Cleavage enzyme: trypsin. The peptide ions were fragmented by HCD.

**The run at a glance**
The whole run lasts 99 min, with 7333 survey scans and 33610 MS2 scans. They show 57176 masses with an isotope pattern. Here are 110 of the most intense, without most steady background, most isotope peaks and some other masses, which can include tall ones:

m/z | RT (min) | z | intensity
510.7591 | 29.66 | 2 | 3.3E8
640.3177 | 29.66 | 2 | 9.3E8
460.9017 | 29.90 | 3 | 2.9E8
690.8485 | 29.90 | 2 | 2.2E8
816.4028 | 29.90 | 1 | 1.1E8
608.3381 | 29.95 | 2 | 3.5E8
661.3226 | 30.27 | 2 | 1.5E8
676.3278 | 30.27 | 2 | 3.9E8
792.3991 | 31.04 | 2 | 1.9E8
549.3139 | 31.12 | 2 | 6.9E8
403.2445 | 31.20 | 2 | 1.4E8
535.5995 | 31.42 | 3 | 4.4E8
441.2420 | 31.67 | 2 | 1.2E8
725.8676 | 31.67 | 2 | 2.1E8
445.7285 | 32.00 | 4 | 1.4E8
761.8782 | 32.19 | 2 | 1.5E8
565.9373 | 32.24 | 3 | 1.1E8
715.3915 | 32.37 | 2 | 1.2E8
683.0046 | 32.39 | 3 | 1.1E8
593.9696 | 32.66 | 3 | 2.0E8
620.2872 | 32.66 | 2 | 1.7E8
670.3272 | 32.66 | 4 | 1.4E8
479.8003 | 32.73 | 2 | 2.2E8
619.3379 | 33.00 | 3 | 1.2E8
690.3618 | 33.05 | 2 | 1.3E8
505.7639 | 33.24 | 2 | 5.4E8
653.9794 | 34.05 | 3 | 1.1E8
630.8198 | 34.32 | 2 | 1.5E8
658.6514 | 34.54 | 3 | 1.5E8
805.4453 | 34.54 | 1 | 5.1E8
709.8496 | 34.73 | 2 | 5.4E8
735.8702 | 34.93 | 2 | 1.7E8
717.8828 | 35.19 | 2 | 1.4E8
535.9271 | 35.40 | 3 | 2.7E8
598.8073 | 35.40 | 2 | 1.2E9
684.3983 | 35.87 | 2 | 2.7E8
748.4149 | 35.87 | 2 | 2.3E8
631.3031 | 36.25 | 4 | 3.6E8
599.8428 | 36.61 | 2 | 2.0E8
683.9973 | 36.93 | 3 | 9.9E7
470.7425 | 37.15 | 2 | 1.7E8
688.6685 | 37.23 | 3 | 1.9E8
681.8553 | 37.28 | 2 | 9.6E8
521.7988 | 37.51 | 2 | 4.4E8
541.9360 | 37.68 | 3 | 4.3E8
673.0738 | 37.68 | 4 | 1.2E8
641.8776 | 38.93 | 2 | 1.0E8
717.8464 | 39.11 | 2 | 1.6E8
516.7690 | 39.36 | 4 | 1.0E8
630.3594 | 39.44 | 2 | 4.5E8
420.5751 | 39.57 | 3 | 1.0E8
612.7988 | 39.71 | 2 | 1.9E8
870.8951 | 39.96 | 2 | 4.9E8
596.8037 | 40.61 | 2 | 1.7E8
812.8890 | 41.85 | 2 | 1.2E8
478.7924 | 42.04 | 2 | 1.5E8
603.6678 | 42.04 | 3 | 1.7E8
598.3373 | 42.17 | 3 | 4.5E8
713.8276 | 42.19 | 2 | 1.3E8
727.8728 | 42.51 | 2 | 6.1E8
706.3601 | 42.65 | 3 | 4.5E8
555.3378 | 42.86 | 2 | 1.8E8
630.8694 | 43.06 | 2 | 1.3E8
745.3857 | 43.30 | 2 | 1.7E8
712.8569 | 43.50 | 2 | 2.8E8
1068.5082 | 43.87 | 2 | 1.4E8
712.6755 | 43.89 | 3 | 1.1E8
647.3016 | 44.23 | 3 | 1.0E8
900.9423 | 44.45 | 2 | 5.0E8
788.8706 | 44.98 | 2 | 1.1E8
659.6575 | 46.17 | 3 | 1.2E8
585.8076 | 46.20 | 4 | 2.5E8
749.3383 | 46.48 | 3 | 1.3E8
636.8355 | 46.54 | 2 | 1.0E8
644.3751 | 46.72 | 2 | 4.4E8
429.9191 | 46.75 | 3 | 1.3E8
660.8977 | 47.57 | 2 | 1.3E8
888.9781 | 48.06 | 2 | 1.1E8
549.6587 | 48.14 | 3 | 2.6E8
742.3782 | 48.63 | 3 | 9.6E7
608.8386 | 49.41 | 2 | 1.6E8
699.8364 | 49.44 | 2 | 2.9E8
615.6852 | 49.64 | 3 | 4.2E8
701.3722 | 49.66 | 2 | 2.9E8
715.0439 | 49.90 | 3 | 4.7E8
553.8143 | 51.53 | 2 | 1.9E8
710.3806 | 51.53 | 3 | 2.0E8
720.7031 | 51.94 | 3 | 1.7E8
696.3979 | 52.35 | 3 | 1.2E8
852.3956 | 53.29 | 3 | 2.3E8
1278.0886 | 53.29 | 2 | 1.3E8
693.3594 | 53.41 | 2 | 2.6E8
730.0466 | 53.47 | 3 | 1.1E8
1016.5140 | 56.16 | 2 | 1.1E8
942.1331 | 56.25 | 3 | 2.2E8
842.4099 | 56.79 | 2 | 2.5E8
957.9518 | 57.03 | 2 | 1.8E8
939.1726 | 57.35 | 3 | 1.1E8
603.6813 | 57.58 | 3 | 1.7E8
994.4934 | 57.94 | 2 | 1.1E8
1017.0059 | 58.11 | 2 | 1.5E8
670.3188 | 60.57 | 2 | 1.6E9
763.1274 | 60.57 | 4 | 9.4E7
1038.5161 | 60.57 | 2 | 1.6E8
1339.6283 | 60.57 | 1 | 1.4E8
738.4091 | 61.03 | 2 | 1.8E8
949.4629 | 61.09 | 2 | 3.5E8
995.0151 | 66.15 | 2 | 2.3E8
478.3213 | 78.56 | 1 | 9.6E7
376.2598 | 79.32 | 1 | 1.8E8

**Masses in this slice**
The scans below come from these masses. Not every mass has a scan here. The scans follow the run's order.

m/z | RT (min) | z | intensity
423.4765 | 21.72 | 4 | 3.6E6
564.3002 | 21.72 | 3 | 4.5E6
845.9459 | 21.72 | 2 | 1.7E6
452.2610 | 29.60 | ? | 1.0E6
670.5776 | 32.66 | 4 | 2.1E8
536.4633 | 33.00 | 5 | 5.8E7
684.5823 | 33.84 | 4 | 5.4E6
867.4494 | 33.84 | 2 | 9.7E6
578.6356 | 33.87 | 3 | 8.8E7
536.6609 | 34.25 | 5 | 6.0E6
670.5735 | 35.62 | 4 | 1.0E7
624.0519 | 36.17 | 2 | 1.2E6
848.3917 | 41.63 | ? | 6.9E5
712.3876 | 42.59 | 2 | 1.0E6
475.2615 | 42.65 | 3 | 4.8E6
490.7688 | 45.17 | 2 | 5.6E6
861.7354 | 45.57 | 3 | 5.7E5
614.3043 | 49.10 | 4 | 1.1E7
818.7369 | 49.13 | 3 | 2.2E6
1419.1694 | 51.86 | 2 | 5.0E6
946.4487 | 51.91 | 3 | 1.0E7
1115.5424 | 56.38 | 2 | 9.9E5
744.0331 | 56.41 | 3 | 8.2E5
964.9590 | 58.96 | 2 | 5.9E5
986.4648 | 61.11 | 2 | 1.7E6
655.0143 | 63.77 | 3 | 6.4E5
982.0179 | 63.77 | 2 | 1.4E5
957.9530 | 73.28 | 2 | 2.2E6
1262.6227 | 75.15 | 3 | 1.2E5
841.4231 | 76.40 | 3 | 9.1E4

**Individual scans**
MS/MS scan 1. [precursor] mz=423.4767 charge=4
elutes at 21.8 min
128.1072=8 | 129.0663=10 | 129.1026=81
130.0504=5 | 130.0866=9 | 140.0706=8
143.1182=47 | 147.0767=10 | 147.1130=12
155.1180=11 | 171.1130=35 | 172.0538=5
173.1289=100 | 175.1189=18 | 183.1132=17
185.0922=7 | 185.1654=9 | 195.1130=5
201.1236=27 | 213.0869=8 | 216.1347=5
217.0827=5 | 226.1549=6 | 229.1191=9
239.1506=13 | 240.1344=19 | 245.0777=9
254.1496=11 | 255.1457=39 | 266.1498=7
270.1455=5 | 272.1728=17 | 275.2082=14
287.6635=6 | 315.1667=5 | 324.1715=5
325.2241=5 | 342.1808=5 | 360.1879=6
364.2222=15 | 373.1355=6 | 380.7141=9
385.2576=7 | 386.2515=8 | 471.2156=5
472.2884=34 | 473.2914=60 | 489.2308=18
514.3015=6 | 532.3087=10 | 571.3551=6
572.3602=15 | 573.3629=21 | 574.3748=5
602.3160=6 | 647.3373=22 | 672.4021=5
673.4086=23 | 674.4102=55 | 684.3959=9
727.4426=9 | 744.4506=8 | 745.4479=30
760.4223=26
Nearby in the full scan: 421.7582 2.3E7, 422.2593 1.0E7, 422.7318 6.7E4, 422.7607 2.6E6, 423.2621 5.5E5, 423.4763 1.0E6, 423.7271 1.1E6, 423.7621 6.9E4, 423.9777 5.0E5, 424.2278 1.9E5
Marked peaks: 147.1130: y1; 275.2082: y2; 532.3087: y4; 647.3373: y5; 324.1715: y5 2+; 760.4223: y6; 380.7141: y6 2+; 360.1879: b4; 489.2308: b5; 602.3160: b6; 129.1026: y1-H2O; 130.0866: y1-NH3; 385.2576: y3-H2O; 514.3015: y4-H2O; 315.1667: y5-H2O 2+; 342.1808: b4-H2O; 471.2156: b5-H2O; 147.0767: a2
Candidate sequences:
1. SSKGELETVLDEQKK (high)

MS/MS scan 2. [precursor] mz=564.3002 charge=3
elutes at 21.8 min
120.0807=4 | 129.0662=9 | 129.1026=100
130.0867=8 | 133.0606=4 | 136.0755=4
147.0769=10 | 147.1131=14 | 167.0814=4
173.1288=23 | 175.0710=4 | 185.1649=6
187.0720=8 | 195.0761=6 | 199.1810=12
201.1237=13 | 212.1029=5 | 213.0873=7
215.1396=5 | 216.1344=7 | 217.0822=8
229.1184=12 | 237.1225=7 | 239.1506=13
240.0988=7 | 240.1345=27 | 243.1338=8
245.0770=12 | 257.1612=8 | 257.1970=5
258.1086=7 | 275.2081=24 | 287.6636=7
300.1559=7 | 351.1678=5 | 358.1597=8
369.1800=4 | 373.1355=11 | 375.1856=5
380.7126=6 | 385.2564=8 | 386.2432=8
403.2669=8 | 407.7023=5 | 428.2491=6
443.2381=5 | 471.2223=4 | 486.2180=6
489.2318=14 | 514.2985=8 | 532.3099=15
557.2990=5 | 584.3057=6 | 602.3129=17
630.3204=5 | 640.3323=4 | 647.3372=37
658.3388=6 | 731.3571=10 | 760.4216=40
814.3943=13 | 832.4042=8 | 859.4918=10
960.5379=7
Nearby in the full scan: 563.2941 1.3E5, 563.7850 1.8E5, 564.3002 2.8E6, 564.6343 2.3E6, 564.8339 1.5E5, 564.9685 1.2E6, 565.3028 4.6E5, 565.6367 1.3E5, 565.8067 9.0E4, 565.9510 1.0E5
The same neutral mass as scan 1, in a different charge state and at about the same time. Recurring here: scan 1's b5, b6, y1, y2, y4, y5, y6 and y6 2+.
Marked peaks: 147.1131: y1; 275.2081: y2; 403.2669: y3; 532.3099: y4; 647.3372: y5; 760.4216: y6; 380.7126: y6 2+; 859.4918: y7; 960.5379: y8; 175.0710: b2; 489.2318: b5; 602.3129: b6; 731.3571: b7; 832.4042: b8; 129.1026: y1-H2O; 130.0867: y1-NH3; 257.1970: y2-H2O; 385.2564: y3-H2O; 386.2432: y3-NH3; 514.2985: y4-H2O; 471.2223: b5-H2O; 584.3057: b6-H2O; 814.3943: b8-H2O; 407.7023: b8-H2O 2+; 147.0769: a2; 173.1288: internal TV-CO; 187.0720: internal GE; 201.1237: internal TV; 215.1396: internal EL-CO; 216.1344: internal SK; 217.0822: internal DE-CO; 229.1184: internal LD; 240.0988: internal EQ-H2O; 243.1338: internal EL; 245.0770: internal DE; 257.1612: internal QK; 258.1086: internal EQ; 300.1559: internal GEL; 358.1597: internal LDE; 373.1355: internal DEQ; 428.2491: internal KGEL; 486.2180: internal LDEQ
Candidate sequences:
1. SSKGELETVLDEQKK (high)

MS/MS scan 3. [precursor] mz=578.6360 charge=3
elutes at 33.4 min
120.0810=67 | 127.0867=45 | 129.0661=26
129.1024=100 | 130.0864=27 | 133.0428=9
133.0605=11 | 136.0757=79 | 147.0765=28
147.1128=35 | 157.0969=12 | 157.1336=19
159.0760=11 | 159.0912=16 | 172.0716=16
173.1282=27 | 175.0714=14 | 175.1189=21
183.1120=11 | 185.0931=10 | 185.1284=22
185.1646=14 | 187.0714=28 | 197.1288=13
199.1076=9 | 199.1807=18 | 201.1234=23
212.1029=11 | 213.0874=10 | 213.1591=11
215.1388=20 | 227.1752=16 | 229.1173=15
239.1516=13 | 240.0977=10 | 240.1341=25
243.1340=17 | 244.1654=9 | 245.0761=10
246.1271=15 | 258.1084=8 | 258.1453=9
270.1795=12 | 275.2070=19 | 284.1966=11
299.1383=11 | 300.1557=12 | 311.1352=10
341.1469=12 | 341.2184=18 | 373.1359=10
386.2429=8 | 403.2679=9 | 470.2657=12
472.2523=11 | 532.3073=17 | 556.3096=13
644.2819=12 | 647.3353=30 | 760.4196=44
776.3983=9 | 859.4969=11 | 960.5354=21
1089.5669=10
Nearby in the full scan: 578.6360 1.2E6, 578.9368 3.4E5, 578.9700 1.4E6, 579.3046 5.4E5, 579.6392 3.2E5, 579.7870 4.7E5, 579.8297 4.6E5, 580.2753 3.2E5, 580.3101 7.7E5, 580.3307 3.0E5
Compared with scan 2, the neutral mass is about 43.01 Da heavier. The peaks in common include scan 2's y1, y2, y3, y4, y5, y6, y7 and y8.
Marked peaks: 147.1128: y1; 275.2070: y2; 403.2679: y3; 532.3073: y4; 647.3353: y5; 760.4196: y6; 859.4969: y7; 960.5354: y8; 1089.5669: y9; 175.0714: b2; 129.1024: y1-H2O; 130.0864: y1-NH3; 386.2429: y3-NH3; 258.1453: y4-NH3 2+; 472.2523: y8-NH3 2+; 258.1084: b5-NH3 2+; 147.0765: a2; 300.1557: internal GEL; 373.1359: internal DEQ
Candidate sequences:
1. SSK[+43.0058]GELETVLDEQKK (fairly high)

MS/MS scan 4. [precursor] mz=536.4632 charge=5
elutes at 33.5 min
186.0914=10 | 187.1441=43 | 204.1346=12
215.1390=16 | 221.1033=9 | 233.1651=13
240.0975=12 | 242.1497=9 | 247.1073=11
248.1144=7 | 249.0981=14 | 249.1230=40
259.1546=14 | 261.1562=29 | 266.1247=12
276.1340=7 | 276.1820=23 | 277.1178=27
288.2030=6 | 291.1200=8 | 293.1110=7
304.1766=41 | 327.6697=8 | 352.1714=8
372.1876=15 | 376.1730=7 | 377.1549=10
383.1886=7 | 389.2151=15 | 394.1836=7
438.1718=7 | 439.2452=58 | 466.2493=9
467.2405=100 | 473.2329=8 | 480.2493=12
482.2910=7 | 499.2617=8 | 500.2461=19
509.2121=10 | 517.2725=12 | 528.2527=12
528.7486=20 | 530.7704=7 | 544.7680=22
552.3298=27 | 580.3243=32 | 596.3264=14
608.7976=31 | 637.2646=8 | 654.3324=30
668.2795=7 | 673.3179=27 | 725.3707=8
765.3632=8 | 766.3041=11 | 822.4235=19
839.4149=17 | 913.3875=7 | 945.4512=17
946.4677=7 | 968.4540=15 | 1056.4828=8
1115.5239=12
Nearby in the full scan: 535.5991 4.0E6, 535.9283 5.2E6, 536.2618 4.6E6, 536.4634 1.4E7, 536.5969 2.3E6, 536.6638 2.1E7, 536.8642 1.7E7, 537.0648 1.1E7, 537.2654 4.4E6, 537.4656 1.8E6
Marked peaks: 204.1346: y2; 261.1562: y3; 389.2151: y4; 517.2725: y5; 654.3324: y6; 327.6697: y6 2+; 945.4512: y8; 473.2329: y8 2+; 304.1766: b2; 467.2405: b3; 580.3243: b4; 822.4235: b7; 480.2493: b8 2+; 544.7680: b9 2+; 608.7976: b10 2+; 673.3179: b11 2+; 372.1876: y4-NH3; 500.2461: y5-NH3; 765.3632: y7-NH3; 383.1886: y7-NH3 2+; 1056.4828: y9-NH3; 528.7486: y9-NH3 2+; 276.1820: a2; 439.2452: a3; 552.3298: a4; 242.1497: internal LQ; 249.1230: internal EF-CO; 266.1247: internal QH; 277.1178: internal EF; 394.1836: internal QHQ; 438.1718: internal GNHE; 509.2121: internal NHEQ
Candidate sequences:
1. RFYLAGNHEQEFLQYQHQQGGK (high)

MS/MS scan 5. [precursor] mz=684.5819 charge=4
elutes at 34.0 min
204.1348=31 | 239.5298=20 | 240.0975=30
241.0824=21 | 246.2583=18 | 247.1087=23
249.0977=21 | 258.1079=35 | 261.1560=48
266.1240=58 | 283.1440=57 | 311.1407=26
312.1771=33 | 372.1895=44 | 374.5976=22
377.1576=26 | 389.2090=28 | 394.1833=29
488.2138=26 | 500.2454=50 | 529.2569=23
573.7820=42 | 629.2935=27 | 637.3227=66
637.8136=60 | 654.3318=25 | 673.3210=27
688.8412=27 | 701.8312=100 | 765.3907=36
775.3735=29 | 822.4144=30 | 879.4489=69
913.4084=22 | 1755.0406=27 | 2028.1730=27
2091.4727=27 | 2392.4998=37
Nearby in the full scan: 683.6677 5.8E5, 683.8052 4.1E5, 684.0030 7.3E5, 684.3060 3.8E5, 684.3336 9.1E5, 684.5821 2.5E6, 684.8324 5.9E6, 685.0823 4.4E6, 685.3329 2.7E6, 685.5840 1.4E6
Marked peaks: 204.1348: y2; 261.1560: y3; 389.2090: y4; 654.3318: y6; 879.4489: b7; 701.8312: b11 2+; 775.3735: b12 2+; 372.1895: y4-NH3; 500.2454: y5-NH3; 394.1833: internal QHQ
Candidate sequences:
1. [+57.0215]-RFYLAGNHEQEFLQYQHQQGGK (very low)

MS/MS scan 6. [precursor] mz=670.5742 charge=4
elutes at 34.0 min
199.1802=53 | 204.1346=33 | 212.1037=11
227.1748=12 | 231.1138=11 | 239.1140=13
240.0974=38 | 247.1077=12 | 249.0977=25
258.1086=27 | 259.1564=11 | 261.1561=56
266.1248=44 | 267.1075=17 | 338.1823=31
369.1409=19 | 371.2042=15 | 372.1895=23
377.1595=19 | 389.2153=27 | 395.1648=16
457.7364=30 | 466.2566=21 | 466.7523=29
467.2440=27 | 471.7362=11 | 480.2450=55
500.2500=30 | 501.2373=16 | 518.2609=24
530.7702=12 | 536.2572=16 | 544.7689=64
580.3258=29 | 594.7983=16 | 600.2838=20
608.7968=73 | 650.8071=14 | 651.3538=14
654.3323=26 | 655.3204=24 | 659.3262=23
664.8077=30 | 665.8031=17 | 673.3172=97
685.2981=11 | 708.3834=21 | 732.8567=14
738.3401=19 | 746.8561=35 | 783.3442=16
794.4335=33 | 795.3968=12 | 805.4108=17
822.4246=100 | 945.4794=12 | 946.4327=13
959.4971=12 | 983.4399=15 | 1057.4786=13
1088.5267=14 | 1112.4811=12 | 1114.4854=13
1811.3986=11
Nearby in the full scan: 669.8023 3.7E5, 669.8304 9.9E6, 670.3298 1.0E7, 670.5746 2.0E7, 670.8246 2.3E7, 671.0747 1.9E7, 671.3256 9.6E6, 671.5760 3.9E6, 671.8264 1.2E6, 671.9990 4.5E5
Relative to scan 4, this peptide measures about 0.99 Da heavier. Recurring here: scan 4's b7, b8 2+, b9 2+, b10 2+, b11 2+, y2, y3 and y4. Moved by the same mass: scan 4's y5 to 518.2609, y6 to 655.3204, y8 to 946.4327.
Marked peaks: 204.1346: y2; 261.1561: y3; 389.2153: y4; 518.2609: y5; 655.3204: y6; 946.4327: y8; 738.3401: y19 3+; 467.2440: b3; 580.3258: b4; 651.3538: b5; 708.3834: b6; 822.4246: b7; 959.4971: b8; 480.2450: b8 2+; 1088.5267: b9; 544.7689: b9 2+; 608.7968: b10 2+; 673.3172: b11 2+; 746.8561: b12 2+; 371.2042: y4-H2O; 372.1895: y4-NH3; 501.2373: y5-NH3; 1057.4786: y9-NH3; 659.3262: y11-NH3 2+; 805.4108: b7-NH3; 471.7362: b8-NH3 2+; 536.2572: b9-NH3 2+; 600.2838: b10-NH3 2+; 664.8077: b11-NH3 2+; 794.4335: a7; 239.1140: internal HE-CO; 240.0974: internal EQ-H2O; 249.0977: internal HE-H2O; 258.1086: internal EQ; 266.1248: internal QH; 267.1075: internal HE; 377.1595: internal HEQ-H2O; 395.1648: internal HEQ
Candidate sequences:
1. RFYLAGNHEQEFLQYQHQ[+0.9840]QGGK (medium)
2. RFYLAGNHEQEFLQYQ[+0.9840]HQQGGK (very low)
The doubt is over which residue is modified.

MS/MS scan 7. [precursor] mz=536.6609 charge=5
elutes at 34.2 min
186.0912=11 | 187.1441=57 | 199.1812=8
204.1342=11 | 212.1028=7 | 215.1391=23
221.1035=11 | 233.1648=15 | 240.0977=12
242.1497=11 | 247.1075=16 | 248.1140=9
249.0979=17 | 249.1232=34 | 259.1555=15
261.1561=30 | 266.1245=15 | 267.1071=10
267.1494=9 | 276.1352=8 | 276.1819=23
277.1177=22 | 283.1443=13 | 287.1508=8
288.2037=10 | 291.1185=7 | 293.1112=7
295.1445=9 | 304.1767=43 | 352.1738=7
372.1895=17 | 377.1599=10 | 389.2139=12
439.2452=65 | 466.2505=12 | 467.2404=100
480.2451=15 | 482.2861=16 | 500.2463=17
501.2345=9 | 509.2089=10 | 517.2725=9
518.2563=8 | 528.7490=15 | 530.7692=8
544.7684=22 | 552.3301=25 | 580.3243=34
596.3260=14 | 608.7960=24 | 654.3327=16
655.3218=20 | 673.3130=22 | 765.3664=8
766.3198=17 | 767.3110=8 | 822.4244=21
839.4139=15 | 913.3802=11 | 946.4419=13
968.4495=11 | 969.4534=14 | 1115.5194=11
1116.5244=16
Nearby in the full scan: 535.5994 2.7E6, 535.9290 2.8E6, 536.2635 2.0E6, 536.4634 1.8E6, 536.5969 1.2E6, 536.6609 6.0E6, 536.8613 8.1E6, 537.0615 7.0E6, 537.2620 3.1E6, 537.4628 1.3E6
Compared with scan 4, this peptide measures about 0.99 Da heavier. Shared peaks include that scan's b9 2+, b10 2+, b11 2+, y2, y3, y4, y5 and y6. Moved by the same mass: that scan's y8 to 946.4419.
Marked peaks: 204.1342: y2; 261.1561: y3; 389.2139: y4; 517.2725: y5; 654.3327: y6; 946.4419: y8; 304.1767: b2; 467.2404: b3; 580.3243: b4; 822.4244: b7; 480.2451: b8 2+; 544.7684: b9 2+; 608.7960: b10 2+; 673.3130: b11 2+; 372.1895: y4-NH3; 500.2463: y5-NH3; 287.1508: b2-NH3; 276.1819: a2; 439.2452: a3; 552.3301: a4; 242.1497: internal LQ; 249.0979: internal HE-H2O; 249.1232: internal EF-CO; 266.1245: internal HQ; 267.1071: internal HE; 277.1177: internal EF; 293.1112: internal YQ[+0.9840]; 509.2089: internal NHEQ
Candidate sequences:
1. RFYLAGNHEQEFLQYQ[+0.9840]HQQGGK (medium)
2. RFYLAGNHEQEFLQYQHQ[+0.9840]QGGK (very low)
The doubt is over which residue is modified.

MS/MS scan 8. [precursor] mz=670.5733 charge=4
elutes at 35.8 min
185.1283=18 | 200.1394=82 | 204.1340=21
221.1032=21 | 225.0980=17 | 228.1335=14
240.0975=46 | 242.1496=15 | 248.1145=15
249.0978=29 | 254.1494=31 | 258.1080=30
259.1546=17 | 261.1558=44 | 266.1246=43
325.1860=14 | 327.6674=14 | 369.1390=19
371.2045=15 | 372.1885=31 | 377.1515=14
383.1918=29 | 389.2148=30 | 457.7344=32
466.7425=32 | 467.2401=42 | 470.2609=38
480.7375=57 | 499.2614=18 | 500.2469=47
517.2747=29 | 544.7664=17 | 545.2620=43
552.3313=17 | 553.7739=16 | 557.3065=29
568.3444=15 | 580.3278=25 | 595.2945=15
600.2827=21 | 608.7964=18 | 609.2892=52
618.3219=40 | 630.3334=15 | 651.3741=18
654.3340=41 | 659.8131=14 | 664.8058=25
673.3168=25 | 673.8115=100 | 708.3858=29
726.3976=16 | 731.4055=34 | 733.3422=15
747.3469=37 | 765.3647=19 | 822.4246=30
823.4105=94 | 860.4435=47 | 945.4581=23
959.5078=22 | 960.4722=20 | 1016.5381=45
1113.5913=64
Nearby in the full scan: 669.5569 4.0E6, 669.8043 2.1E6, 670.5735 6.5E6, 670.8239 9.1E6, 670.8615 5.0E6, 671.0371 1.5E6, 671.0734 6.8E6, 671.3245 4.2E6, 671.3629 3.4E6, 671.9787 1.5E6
Compared with scan 4, this peptide measures about 0.98 Da heavier. Recurring here: that scan's b4, y2, y3, y4, y5, y6, y6 2+ and y8. Shifted by that mass, divided by the ion's charge: that scan's b7 to 823.4105, b8 2+ to 480.7375, b9 2+ to 545.2620, b10 2+ to 609.2892, b11 2+ to 673.8115.
Marked peaks: 204.1340: y2; 261.1558: y3; 389.2148: y4; 517.2747: y5; 654.3340: y6; 327.6674: y6 2+; 945.4581: y8; 467.2401: b3; 580.3278: b4; 708.3858: b6; 823.4105: b7; 960.4722: b8; 480.7375: b8 2+; 545.2620: b9 2+; 609.2892: b10 2+; 673.8115: b11 2+; 747.3469: b12 2+; 371.2045: y4-H2O; 372.1885: y4-NH3; 500.2469: y5-NH3; 765.3647: y7-NH3; 383.1918: y7-NH3 2+; 600.2827: b10-H2O 2+; 664.8058: b11-H2O 2+; 552.3313: a4; 185.1283: internal LA; 240.0975: internal EQ-H2O; 242.1496: internal LQ; 258.1080: internal EQ; 266.1246: internal QH
Candidate sequences:
1. RFYLAGN[+0.9840]HEQEFLQYQHQQGGK (high)

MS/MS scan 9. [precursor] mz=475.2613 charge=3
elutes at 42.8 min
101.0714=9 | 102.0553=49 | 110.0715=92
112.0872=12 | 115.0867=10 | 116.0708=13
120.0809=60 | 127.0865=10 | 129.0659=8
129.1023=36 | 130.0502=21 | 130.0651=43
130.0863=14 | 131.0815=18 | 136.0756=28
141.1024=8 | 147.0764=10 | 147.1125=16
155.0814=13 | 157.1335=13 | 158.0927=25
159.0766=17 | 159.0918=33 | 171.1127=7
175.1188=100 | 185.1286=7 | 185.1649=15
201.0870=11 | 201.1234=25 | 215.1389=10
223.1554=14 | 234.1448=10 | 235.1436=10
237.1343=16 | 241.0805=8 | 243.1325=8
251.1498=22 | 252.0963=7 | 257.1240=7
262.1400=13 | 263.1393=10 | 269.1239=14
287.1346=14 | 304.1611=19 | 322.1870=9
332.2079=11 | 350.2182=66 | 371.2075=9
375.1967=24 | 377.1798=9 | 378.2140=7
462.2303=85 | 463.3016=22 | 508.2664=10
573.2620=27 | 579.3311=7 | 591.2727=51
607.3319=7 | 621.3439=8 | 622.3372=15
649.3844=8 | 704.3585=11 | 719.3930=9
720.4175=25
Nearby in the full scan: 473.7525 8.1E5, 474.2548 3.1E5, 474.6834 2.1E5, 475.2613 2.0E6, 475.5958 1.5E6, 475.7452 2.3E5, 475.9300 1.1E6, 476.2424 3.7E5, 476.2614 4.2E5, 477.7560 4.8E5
Marked peaks: 175.1188: y1; 304.1611: y2; 375.1967: y3; 462.2303: y4; 591.2727: y5; 704.3585: y6; 350.2182: b3; 463.3016: b4; 649.3844: b5; 720.4175: b6; 158.0927: y1-NH3; 287.1346: y2-NH3; 573.2620: y5-H2O; 332.2079: b3-H2O; 185.1649: a2; 131.0815: internal SA-CO; 157.1335: internal AL-CO; 159.0766: internal SA; 185.1286: internal AL; 201.0870: internal AE; 215.1389: internal LE-CO; 223.1554: internal HL-CO; 237.1343: internal VH; 243.1325: internal LE; 251.1498: internal HL; 371.2075: internal LWA; 508.2664: internal HLWA; 102.0553: E immonium; 110.0715: H immonium; 112.0872: R-NH3 immonium; 159.0918: W immonium
Candidate sequences:
1. LVHLWALESAER (high)

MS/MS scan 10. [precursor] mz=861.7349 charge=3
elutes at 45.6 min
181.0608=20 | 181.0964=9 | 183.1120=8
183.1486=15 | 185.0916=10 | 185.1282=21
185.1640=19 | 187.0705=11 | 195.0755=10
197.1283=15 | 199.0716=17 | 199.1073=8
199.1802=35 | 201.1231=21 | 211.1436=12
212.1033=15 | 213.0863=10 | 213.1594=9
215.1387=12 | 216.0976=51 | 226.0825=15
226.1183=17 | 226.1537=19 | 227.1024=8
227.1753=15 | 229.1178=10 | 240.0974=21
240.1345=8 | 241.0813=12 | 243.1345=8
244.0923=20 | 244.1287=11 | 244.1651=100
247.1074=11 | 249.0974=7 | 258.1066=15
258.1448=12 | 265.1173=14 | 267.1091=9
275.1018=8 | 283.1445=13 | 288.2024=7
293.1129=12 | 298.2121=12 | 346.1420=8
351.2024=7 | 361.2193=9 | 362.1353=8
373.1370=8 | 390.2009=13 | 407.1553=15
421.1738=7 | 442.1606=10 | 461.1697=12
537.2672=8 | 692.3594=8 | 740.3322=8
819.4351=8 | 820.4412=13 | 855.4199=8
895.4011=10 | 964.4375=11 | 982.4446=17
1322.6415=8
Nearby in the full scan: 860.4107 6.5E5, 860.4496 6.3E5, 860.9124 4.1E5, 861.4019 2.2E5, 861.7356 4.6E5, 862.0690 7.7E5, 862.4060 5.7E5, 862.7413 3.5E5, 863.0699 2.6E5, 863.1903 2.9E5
Marked peaks: 244.1651: y2; 692.3594: y6; 855.4199: y7; 227.1753: b2; 298.2121: b3; 982.4446: b9; 226.1537: y2-H2O; 964.4375: b9-H2O; 199.1802: a2; 407.1553: internal EYN
Candidate sequences:
1. IIASEHEDSPLEYNEYAVYDPK at M+1 (medium)

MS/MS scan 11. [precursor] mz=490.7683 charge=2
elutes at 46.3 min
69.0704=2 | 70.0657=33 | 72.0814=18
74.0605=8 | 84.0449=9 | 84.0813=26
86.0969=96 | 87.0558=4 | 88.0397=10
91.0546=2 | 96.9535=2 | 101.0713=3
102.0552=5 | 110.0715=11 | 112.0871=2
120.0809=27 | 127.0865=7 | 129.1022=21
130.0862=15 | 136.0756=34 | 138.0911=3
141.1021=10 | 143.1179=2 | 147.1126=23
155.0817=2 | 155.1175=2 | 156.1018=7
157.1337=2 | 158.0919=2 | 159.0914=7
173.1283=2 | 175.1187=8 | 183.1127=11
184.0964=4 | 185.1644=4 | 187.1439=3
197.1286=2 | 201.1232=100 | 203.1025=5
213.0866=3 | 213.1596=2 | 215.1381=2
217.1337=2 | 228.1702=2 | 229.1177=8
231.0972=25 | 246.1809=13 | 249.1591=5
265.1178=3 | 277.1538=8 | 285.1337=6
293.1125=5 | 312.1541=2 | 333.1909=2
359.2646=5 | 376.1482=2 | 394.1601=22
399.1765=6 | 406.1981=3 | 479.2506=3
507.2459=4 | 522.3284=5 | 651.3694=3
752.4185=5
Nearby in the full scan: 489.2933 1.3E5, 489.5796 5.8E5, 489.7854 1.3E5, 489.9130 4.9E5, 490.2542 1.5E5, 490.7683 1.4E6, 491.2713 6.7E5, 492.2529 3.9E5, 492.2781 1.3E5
Marked peaks: 147.1126: y1; 246.1809: y2; 359.2646: y3; 522.3284: y4; 651.3694: y5; 752.4185: y6; 229.1177: b2; 129.1022: y1-H2O; 130.0862: y1-NH3; 228.1702: y2-H2O; 312.1541: b3-H2O; 88.0397: a1; 201.1232: a2; 185.1644: internal LV-CO; 187.1439: internal LT-CO; 197.1286: internal LT-H2O; 203.1025: internal TE-CO; 213.0866: internal TE-H2O; 213.1596: internal LV; 215.1381: internal LT; 231.0972: internal TE; 249.1591: internal YL-CO; 265.1178: internal EY-CO; 277.1538: internal YL; 293.1125: internal EY; 376.1482: internal TEY-H2O; 394.1601: internal TEY; 406.1981: internal EYL; 507.2459: internal LTEY; 72.0814: V immonium; 74.0605: T immonium; 84.0449: E-H2O immonium; 84.0813: K-NH3 immonium; 86.0969: L/I immonium; 102.0552: E immonium; 136.0756: Y immonium
Candidate sequences:
1. DLTEYLVK (high)

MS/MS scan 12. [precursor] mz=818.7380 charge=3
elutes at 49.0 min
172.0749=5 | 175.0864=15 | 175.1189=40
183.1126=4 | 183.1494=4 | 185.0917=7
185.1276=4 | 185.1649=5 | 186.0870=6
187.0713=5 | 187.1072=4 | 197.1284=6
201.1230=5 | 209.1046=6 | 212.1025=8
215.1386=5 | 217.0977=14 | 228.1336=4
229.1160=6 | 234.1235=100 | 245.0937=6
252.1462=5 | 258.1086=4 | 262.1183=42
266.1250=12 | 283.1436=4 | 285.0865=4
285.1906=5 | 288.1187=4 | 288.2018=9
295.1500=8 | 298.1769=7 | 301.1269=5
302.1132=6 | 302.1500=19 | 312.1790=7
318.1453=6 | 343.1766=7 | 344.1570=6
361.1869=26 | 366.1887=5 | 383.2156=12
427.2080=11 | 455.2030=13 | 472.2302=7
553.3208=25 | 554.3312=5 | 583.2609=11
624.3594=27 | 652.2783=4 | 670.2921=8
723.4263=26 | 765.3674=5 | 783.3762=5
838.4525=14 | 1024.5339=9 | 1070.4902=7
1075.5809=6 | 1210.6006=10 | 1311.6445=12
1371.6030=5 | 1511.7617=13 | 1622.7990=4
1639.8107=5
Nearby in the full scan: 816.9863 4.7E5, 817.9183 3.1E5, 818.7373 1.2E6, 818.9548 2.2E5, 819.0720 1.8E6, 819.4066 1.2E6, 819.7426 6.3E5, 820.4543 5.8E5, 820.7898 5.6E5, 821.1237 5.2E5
Marked peaks: 175.1189: y1; 312.1790: y2; 383.2156: y3; 553.3208: y5; 624.3594: y6; 723.4263: y7; 838.4525: y8; 1024.5339: y9; 1210.6006: y11; 1311.6445: y12; 1511.7617: y14; 1639.8107: y15; 262.1183: b2; 361.1869: b3; 472.2302: b8 2+; 295.1500: y2-NH3; 366.1887: y3-NH3; 1622.7990: y15-NH3; 245.0937: b2-NH3; 343.1766: b3-H2O; 344.1570: b3-NH3; 234.1235: a2; 183.1126: internal SI-H2O; 185.1276: internal IA; 187.0713: internal GE; 197.1284: internal VP; 201.1230: internal SI; 209.1046: internal AH; 215.1386: internal IT; 228.1336: internal VAG; 266.1250: internal HQ; 288.1187: internal TGE; 301.1269: internal YH; 302.1132: internal WD; 318.1453: internal PGY; 455.2030: internal PGYH; 583.2609: internal PGYHQ; 670.2921: internal PGYHQS
Candidate sequences:
1. NFVPGYHQSITGEWDVAGIAHR (high)

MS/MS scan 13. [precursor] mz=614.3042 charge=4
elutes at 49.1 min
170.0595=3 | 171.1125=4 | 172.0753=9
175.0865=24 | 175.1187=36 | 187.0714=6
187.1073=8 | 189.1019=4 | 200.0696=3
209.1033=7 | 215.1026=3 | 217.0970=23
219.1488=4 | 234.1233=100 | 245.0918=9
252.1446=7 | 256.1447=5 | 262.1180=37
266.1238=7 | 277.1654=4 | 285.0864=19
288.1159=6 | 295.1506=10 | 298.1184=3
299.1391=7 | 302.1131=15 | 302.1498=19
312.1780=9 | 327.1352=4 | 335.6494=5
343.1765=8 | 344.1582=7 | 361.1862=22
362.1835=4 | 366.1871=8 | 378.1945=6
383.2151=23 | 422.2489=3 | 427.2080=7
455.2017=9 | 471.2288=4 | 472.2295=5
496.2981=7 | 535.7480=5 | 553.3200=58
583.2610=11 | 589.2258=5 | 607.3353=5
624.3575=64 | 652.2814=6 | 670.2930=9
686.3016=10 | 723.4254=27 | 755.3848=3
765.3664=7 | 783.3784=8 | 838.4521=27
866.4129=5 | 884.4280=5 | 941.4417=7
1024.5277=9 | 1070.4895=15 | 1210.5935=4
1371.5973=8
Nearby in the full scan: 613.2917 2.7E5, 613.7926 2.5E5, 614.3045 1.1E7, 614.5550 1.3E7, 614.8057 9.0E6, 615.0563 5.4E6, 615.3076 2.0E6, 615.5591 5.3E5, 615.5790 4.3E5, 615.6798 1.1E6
Same neutral mass as scan 12, in a different charge state and at about the same time. Recurring here: that scan's y2, y3, y5, y6, y7, y8, y9 and y11.
Marked peaks: 175.1187: y1; 312.1780: y2; 383.2151: y3; 496.2981: y4; 553.3200: y5; 277.1654: y5 2+; 624.3575: y6; 723.4254: y7; 838.4521: y8; 1024.5277: y9; 1210.5935: y11; 262.1180: b2; 361.1862: b3; 472.2295: b8 2+; 295.1506: y2-NH3; 366.1871: y3-NH3; 607.3353: y6-NH3; 245.0918: b2-NH3; 343.1765: b3-H2O; 344.1582: b3-NH3; 234.1233: a2; 171.1125: internal VA; 187.0714: internal GE; 187.1073: internal DV-CO; 209.1033: internal AH; 215.1026: internal DV; 266.1238: internal HQ; 302.1131: internal WD; 455.2017: internal PGYH; 583.2610: internal PGYHQ; 670.2930: internal PGYHQS
Candidate sequences:
1. NFVPGYHQSITGEWDVAGIAHR (high)

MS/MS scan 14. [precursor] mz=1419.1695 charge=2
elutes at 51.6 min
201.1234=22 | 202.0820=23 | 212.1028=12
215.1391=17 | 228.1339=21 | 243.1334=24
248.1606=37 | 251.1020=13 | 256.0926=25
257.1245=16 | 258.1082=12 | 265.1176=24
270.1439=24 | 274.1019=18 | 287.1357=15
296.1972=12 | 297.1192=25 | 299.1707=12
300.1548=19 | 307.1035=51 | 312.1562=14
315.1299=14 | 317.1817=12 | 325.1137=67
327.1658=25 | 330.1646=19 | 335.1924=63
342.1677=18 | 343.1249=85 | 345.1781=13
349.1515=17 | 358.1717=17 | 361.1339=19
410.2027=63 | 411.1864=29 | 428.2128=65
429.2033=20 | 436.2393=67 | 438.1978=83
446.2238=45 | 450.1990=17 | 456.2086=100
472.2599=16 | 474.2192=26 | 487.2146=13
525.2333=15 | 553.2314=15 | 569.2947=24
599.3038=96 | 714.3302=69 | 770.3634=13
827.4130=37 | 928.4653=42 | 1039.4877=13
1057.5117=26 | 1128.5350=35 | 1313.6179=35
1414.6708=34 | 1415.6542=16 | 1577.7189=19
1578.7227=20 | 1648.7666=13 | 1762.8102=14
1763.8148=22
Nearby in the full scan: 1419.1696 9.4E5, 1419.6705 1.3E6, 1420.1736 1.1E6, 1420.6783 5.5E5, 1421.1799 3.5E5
Marked peaks: 248.1606: y2; 335.1924: y3; 436.2393: y4; 599.3038: y5; 714.3302: y6; 827.4130: y7; 928.4653: y8; 1057.5117: y9; 1128.5350: y10; 1313.6179: y12; 1414.6708: y13; 1577.7189: y14; 1648.7666: y15; 1762.8102: y16; 274.1019: b3; 361.1339: b4; 474.2192: b5; 317.1817: y3-H2O; 1039.4877: y9-H2O; 256.0926: b3-H2O; 343.1249: b4-H2O; 456.2086: b5-H2O; 569.2947: b6-H2O; 770.3634: b8-H2O; 1763.8148: b18-NH3; 446.2238: a5; 201.1234: internal SI; 202.0820: internal NS; 215.1391: internal TL; 228.1339: internal IN; 257.1245: internal GQA; 265.1176: internal YT; 287.1357: internal TGQ; 312.1562: internal TLD-H2O; 330.1646: internal TLD; 345.1781: internal GSSI; 349.1515: internal NAY; 358.1717: internal TGQA; 450.1990: internal NAYT; 1578.7227: y14 13C
Candidate sequences:
1. EGSSIINSTSVNAYTGQAETLDYTSTK (high)

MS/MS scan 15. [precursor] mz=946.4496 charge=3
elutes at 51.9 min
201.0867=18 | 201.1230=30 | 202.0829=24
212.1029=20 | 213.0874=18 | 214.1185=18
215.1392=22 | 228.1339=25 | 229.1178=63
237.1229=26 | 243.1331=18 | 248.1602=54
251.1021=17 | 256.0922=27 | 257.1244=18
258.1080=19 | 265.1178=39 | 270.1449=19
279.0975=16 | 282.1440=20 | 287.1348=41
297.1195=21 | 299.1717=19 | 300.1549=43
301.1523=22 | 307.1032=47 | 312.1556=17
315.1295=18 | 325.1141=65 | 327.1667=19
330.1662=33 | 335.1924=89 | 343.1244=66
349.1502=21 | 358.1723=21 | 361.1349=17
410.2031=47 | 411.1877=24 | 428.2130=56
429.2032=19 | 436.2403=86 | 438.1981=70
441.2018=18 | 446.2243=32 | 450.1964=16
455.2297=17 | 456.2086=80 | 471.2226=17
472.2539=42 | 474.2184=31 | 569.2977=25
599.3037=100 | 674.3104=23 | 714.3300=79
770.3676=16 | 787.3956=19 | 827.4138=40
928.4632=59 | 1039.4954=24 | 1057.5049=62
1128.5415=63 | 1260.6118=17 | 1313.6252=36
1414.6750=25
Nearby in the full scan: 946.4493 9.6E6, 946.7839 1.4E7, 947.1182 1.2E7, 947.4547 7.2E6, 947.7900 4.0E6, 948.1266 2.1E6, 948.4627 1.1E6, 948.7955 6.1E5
Same neutral mass as scan 14, in a different charge state and at about the same time. The peaks in common include scan 14's y5, y6, y7, y8, y9, y10, y12 and y13.
Marked peaks: 248.1602: y2; 335.1924: y3; 436.2403: y4; 599.3037: y5; 300.1549: y5 2+; 714.3300: y6; 827.4138: y7; 928.4632: y8; 1057.5049: y9; 1128.5415: y10; 1313.6252: y12; 1414.6750: y13; 361.1349: b4; 474.2184: b5; 1260.6118: b13; 1039.4954: y9-H2O; 256.0922: b3-H2O; 343.1244: b4-H2O; 456.2086: b5-H2O; 569.2977: b6-H2O; 770.3676: b8-H2O; 446.2243: a5; 201.0867: internal AE; 201.1230: internal SI; 202.0829: internal NS; 214.1185: internal VN; 215.1392: internal TL; 228.1339: internal IN; 229.1178: internal LD; 237.1229: internal YT-CO; 251.1021: internal DY-CO; 257.1244: internal GQA; 265.1178: internal YT; 279.0975: internal DY; 287.1348: internal TGQ; 301.1523: internal SVN; 312.1556: internal TLD-H2O; 330.1662: internal TLD; 349.1502: internal NAY; 358.1723: internal TGQA; 450.1964: internal NAYT
Candidate sequences:
1. EGSSIINSTSVNAYTGQAETLDYTSTK (high)

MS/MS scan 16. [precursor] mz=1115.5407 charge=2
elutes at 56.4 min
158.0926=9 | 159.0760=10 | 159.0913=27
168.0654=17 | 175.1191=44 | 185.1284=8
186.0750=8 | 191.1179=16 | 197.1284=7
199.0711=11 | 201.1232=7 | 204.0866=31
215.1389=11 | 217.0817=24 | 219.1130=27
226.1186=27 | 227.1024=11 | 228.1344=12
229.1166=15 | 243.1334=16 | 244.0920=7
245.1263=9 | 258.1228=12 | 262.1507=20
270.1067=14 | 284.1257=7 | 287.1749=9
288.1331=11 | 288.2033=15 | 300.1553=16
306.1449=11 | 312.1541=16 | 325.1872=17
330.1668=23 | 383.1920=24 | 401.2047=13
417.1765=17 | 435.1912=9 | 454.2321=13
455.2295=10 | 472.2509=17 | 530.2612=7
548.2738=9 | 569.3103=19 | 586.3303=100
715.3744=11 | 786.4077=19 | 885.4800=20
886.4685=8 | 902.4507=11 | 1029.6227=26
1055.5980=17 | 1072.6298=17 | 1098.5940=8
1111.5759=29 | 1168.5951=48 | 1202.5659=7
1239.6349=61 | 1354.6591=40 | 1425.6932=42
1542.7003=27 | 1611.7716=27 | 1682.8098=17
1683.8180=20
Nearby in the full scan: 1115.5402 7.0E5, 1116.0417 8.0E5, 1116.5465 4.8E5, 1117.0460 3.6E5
Marked peaks: 175.1191: y1; 262.1507: y2; 586.3303: y5; 715.3744: y6; 786.4077: y7; 885.4800: y8; 1111.5759: y10; 1168.5951: y11; 1239.6349: y12; 1354.6591: y13; 1425.6932: y14; 1611.7716: y15; 1682.8098: y16; 219.1130: b2; 306.1449: b3; 435.1912: b4; 548.2738: b5; 158.0926: y1-NH3; 245.1263: y2-NH3; 472.2509: y4-NH3; 569.3103: y5-NH3; 288.1331: b3-H2O; 417.1765: b4-H2O; 530.2612: b5-H2O; 191.1179: a2; 159.0760: internal AS; 185.1284: internal LA; 199.0711: internal SE-H2O; 201.1232: internal EV-CO; 215.1389: internal EL-CO; 217.0817: internal SE; 226.1186: internal PQ; 227.1024: internal PE; 228.1344: internal QV; 229.1166: internal EV; 243.1334: internal EL; 244.0920: internal DAG; 258.1228: internal AW; 284.1257: internal GPE; 300.1553: internal EVA; 312.1541: internal SEL-H2O; 325.1872: internal PQV; 330.1668: internal SEL; 383.1920: internal GPEV; 401.2047: internal ASEL; 454.2321: internal EPQV; 159.0913: W immonium; 1683.8180: y16 13C
Candidate sequences:
1. FASELAWADAGPEVAEPQVSR (high)

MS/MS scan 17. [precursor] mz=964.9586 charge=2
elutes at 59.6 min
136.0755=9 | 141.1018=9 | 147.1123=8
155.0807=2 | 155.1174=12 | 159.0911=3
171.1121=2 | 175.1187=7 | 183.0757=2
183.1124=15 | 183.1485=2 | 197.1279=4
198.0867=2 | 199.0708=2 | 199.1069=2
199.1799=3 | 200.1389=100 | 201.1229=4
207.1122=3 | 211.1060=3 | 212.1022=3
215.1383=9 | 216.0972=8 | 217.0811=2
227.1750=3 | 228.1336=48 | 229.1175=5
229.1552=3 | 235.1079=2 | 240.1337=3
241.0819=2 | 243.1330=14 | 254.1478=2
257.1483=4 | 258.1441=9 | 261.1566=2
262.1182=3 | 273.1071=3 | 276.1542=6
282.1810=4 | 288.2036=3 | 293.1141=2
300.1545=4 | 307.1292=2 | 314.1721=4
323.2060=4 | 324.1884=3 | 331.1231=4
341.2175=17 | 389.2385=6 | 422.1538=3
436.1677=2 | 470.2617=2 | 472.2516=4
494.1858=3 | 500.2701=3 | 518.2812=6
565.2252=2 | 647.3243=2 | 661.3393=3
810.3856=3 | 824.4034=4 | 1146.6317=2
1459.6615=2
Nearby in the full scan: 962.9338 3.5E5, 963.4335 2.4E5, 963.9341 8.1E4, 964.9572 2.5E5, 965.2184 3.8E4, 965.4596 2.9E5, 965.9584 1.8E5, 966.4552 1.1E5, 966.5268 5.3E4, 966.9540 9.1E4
Marked peaks: 147.1123: y1; 276.1542: y2; 389.2385: y3; 518.2812: y4; 661.3393: y5; 824.4034: y6; 1459.6615: y12; 228.1336: b2; 341.2175: b3; 470.2617: b4; 258.1441: y2-H2O; 500.2701: y4-H2O; 211.1060: b2-NH3; 323.2060: b3-H2O; 324.1884: b3-NH3; 200.1389: a2; 198.0867: internal NT-H2O; 199.0708: internal TD-H2O; 199.1799: internal IL-CO; 207.1122: internal SF-CO; 215.1383: internal LE-CO; 216.0972: internal NT; 217.0811: internal TD; 227.1750: internal IL; 235.1079: internal SF; 243.1330: internal LE; 262.1182: internal FN; 273.1071: internal E[+14.0157]E; 307.1292: internal YE[+14.0157]; 314.1721: internal LEA; 331.1231: internal NTD; 422.1538: internal DYE[+14.0157]; 436.1677: internal YE[+14.0157]E; 494.1858: internal NTDY; 136.0755: Y immonium
Candidate sequences:
1. NILEASFNTDYE[+14.0157]EIEK (medium)
2. NILEASFNTD[+14.0157]YEEIEK (very low)
The doubt is over which residue is modified.

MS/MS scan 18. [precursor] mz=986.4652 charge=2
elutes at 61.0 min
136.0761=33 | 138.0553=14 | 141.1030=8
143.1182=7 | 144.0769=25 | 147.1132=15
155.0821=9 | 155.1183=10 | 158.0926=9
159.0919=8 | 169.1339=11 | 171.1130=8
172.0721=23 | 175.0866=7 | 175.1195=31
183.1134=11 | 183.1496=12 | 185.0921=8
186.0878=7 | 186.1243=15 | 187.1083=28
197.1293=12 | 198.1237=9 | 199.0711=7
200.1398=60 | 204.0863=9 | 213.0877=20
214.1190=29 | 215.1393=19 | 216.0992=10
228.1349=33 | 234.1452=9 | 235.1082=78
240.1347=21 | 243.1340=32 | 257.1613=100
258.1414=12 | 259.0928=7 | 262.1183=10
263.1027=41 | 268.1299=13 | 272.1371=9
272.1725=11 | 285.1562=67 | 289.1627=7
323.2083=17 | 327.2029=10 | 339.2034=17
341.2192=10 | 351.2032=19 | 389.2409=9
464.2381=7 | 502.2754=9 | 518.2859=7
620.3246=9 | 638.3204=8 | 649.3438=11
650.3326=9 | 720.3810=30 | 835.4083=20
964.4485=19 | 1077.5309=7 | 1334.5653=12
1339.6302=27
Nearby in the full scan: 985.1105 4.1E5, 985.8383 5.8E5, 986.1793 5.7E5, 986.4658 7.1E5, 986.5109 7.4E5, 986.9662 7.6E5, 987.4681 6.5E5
Marked peaks: 147.1132: y1; 389.2409: y3; 518.2859: y4; 228.1349: b2; 341.2192: b3; 323.2083: b3-H2O; 200.1398: a2; 136.0761: Y immonium
Candidate sequences:
1. NILEASFNTDYE[+57.0215]EIEK (very low)
2. NILE[+57.0215]ASFNTDYEEIEK (very low)
3. [+57.0215]-NILEASFNTDYEEIEK (very low)
4. NILEASFNTD[+57.0215]YEEIEK (very low)
The doubt is over which residue is modified.

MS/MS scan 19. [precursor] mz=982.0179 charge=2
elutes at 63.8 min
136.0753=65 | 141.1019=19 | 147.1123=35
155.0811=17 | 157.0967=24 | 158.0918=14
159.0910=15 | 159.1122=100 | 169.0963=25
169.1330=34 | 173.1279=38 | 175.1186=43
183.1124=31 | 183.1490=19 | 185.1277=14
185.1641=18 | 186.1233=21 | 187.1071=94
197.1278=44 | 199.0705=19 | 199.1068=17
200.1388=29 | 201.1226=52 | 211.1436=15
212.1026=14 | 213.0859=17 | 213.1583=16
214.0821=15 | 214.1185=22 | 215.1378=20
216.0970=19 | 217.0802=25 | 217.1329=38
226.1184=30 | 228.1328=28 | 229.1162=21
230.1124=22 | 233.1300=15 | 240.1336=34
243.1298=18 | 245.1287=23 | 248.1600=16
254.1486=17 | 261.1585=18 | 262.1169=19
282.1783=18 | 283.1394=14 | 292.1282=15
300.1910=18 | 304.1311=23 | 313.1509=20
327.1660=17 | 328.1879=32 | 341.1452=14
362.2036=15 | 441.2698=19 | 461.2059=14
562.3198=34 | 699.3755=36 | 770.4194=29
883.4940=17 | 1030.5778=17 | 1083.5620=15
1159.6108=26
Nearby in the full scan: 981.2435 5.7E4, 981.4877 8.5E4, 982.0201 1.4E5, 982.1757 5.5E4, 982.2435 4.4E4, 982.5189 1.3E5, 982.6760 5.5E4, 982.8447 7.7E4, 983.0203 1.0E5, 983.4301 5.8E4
Marked peaks: 147.1123: y1; 248.1600: y2; 362.2036: y3; 562.3198: y5; 699.3755: y6; 770.4194: y7; 883.4940: y8; 1030.5778: y9; 1159.6108: y10; 187.1071: b2; 300.1910: b3; 169.0963: b2-H2O; 282.1783: b3-H2O; 159.1122: a2; 292.1282: internal SGF
Candidate sequences:
1. SVLSGFNVEFLAHSLNTK (high)

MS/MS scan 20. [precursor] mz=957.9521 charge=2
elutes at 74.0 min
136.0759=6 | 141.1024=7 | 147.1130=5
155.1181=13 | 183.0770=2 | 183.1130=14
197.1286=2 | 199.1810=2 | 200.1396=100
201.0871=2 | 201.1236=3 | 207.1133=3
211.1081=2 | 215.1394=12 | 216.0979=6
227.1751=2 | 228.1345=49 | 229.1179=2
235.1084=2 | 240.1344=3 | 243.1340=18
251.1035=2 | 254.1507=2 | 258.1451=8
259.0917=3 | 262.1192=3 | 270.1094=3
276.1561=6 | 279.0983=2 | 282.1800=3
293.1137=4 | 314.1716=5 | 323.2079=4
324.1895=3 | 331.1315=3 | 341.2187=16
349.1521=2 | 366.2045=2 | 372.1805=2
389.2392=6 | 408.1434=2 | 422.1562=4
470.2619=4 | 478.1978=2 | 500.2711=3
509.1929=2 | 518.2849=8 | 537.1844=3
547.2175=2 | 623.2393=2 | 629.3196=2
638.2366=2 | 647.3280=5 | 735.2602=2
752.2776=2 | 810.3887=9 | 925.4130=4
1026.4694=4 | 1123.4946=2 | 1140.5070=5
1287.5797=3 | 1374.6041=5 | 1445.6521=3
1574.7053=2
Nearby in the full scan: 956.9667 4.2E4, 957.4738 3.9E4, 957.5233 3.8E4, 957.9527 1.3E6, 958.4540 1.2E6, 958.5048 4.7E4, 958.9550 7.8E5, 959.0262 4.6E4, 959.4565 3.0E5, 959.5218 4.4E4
Marked peaks: 147.1130: y1; 276.1561: y2; 389.2392: y3; 518.2849: y4; 647.3280: y5; 810.3887: y6; 925.4130: y7; 1026.4694: y8; 1140.5070: y9; 1287.5797: y10; 1374.6041: y11; 1445.6521: y12; 1574.7053: y13; 228.1345: b2; 341.2187: b3; 470.2619: b4; 258.1451: y2-H2O; 500.2711: y4-H2O; 629.3196: y5-H2O; 1123.4946: y9-NH3; 211.1081: b2-NH3; 323.2079: b3-H2O; 324.1895: b3-NH3; 200.1396: a2; 183.0770: internal EA-H2O; 199.1810: internal IL-CO; 201.0871: internal EA; 207.1133: internal SF-CO; 215.1394: internal LE-CO; 216.0979: internal NT; 227.1751: internal IL; 235.1084: internal SF; 243.1340: internal LE; 251.1035: internal DY-CO; 259.0917: internal EE; 262.1192: internal FN; 279.0983: internal DY; 293.1137: internal YE; 314.1716: internal LEA; 349.1521: internal SFN; 408.1434: internal DYE; 422.1562: internal YEE; 478.1978: internal FNTD; 537.1844: internal DYEE; 136.0759: Y immonium
Candidate sequences:
1. NILEASFNTDYEEIEK (high)

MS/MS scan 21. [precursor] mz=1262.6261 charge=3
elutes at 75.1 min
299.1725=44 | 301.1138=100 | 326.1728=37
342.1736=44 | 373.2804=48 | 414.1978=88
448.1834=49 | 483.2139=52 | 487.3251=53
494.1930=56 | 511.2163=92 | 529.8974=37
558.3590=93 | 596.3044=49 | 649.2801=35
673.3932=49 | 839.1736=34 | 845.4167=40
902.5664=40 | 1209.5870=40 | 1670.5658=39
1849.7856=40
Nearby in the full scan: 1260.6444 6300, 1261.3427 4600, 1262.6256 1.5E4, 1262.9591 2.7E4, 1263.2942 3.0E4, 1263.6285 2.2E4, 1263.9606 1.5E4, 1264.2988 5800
Marked peaks: 373.2804: y3; 487.3251: y4; 558.3590: y5; 673.3932: y6; 414.1978: b4; 845.4167: b8; 511.2163: b5-NH3; 299.1725: internal ANL; 301.1138: internal GEN; 326.1728: internal PID
Candidate sequences:
1. LGENNLFGSSPIDQAHVDQWIDFSSLEIDANLLK (low)

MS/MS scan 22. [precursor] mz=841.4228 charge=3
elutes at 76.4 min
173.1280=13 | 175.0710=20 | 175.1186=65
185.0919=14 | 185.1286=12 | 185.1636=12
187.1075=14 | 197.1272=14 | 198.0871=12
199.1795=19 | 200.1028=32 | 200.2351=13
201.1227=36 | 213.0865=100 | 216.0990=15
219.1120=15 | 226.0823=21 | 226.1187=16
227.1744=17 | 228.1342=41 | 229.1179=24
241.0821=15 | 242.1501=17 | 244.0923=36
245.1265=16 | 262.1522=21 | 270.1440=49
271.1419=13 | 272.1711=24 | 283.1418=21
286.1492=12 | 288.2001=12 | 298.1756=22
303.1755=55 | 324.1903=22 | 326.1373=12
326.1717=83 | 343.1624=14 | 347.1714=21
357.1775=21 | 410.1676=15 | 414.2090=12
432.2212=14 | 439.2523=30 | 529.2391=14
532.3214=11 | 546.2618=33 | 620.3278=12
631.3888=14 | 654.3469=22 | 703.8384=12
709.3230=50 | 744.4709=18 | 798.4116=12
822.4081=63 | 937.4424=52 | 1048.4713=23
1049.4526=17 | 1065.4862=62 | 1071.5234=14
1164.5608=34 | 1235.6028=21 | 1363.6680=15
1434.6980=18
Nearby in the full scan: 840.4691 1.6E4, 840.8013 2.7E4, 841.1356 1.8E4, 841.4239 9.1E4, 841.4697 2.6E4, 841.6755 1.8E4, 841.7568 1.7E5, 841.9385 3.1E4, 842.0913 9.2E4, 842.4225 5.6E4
Marked peaks: 175.1186: y1; 303.1755: y3; 432.2212: y4; 546.2618: y5; 709.3230: y6; 822.4081: y7; 937.4424: y8; 1065.4862: y9; 1164.5608: y10; 1235.6028: y11; 1363.6680: y12; 1434.6980: y13; 175.0710: b2; 286.1492: y3-NH3; 414.2090: y4-H2O; 529.2391: y5-NH3; 1048.4713: y9-NH3; 270.1440: b3-H2O; 1071.5234: b10-NH3; 271.1419: internal AQA; 298.1756: internal SIP; 326.1717: internal IPD; 343.1624: internal VQD; 347.1714: internal QFA; 357.1775: internal QDL; 439.2523: internal IPDI; 654.3469: internal PDILSQ
Candidate sequences:
1. SSIPDILSQFAQAVQDLYNEGAR (high)

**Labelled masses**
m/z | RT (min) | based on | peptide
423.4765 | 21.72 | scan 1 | SSKGELETVLDEQKK
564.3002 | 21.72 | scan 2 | SSKGELETVLDEQKK
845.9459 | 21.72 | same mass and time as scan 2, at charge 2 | SSKGELETVLDEQKK
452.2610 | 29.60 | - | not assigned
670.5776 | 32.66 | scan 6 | RFYLAGNHEQEFLQYQHQ[+0.9840]QGGK (site uncertain)
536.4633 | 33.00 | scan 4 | RFYLAGNHEQEFLQYQHQQGGK
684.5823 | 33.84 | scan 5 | [+57.0215]-RFYLAGNHEQEFLQYQHQQGGK (only a guess)
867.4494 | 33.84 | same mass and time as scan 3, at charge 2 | SSK[+43.0058]GELETVLDEQKK
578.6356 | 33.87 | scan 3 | SSK[+43.0058]GELETVLDEQKK
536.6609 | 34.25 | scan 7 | RFYLAGNHEQEFLQYQ[+0.9840]HQQGGK (site uncertain)
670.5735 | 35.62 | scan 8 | RFYLAGN[+0.9840]HEQEFLQYQHQQGGK
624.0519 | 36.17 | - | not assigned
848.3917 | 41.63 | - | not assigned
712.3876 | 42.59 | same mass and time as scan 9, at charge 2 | LVHLWALESAER
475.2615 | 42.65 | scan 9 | LVHLWALESAER
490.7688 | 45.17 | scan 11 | DLTEYLVK
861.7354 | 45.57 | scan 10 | IIASEHEDSPLEYNEYAVYDPK at M+1 (uncertain)
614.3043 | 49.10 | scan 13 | NFVPGYHQSITGEWDVAGIAHR
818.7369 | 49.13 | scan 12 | NFVPGYHQSITGEWDVAGIAHR
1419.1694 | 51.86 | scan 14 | EGSSIINSTSVNAYTGQAETLDYTSTK
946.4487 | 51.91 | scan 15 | EGSSIINSTSVNAYTGQAETLDYTSTK
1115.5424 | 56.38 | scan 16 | FASELAWADAGPEVAEPQVSR
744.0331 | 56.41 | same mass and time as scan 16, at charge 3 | FASELAWADAGPEVAEPQVSR
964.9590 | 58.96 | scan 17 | NILEASFNTDYE[+14.0157]EIEK (site uncertain)
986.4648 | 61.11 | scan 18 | NILEASFNTDYE[+57.0215]EIEK (only a guess)
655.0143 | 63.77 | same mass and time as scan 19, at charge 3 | SVLSGFNVEFLAHSLNTK
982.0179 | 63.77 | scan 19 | SVLSGFNVEFLAHSLNTK
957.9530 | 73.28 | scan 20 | NILEASFNTDYEEIEK
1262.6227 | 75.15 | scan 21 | LGENNLFGSSPIDQAHVDQWIDFSSLEIDANLLK (uncertain)
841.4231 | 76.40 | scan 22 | SSIPDILSQFAQAVQDLYNEGAR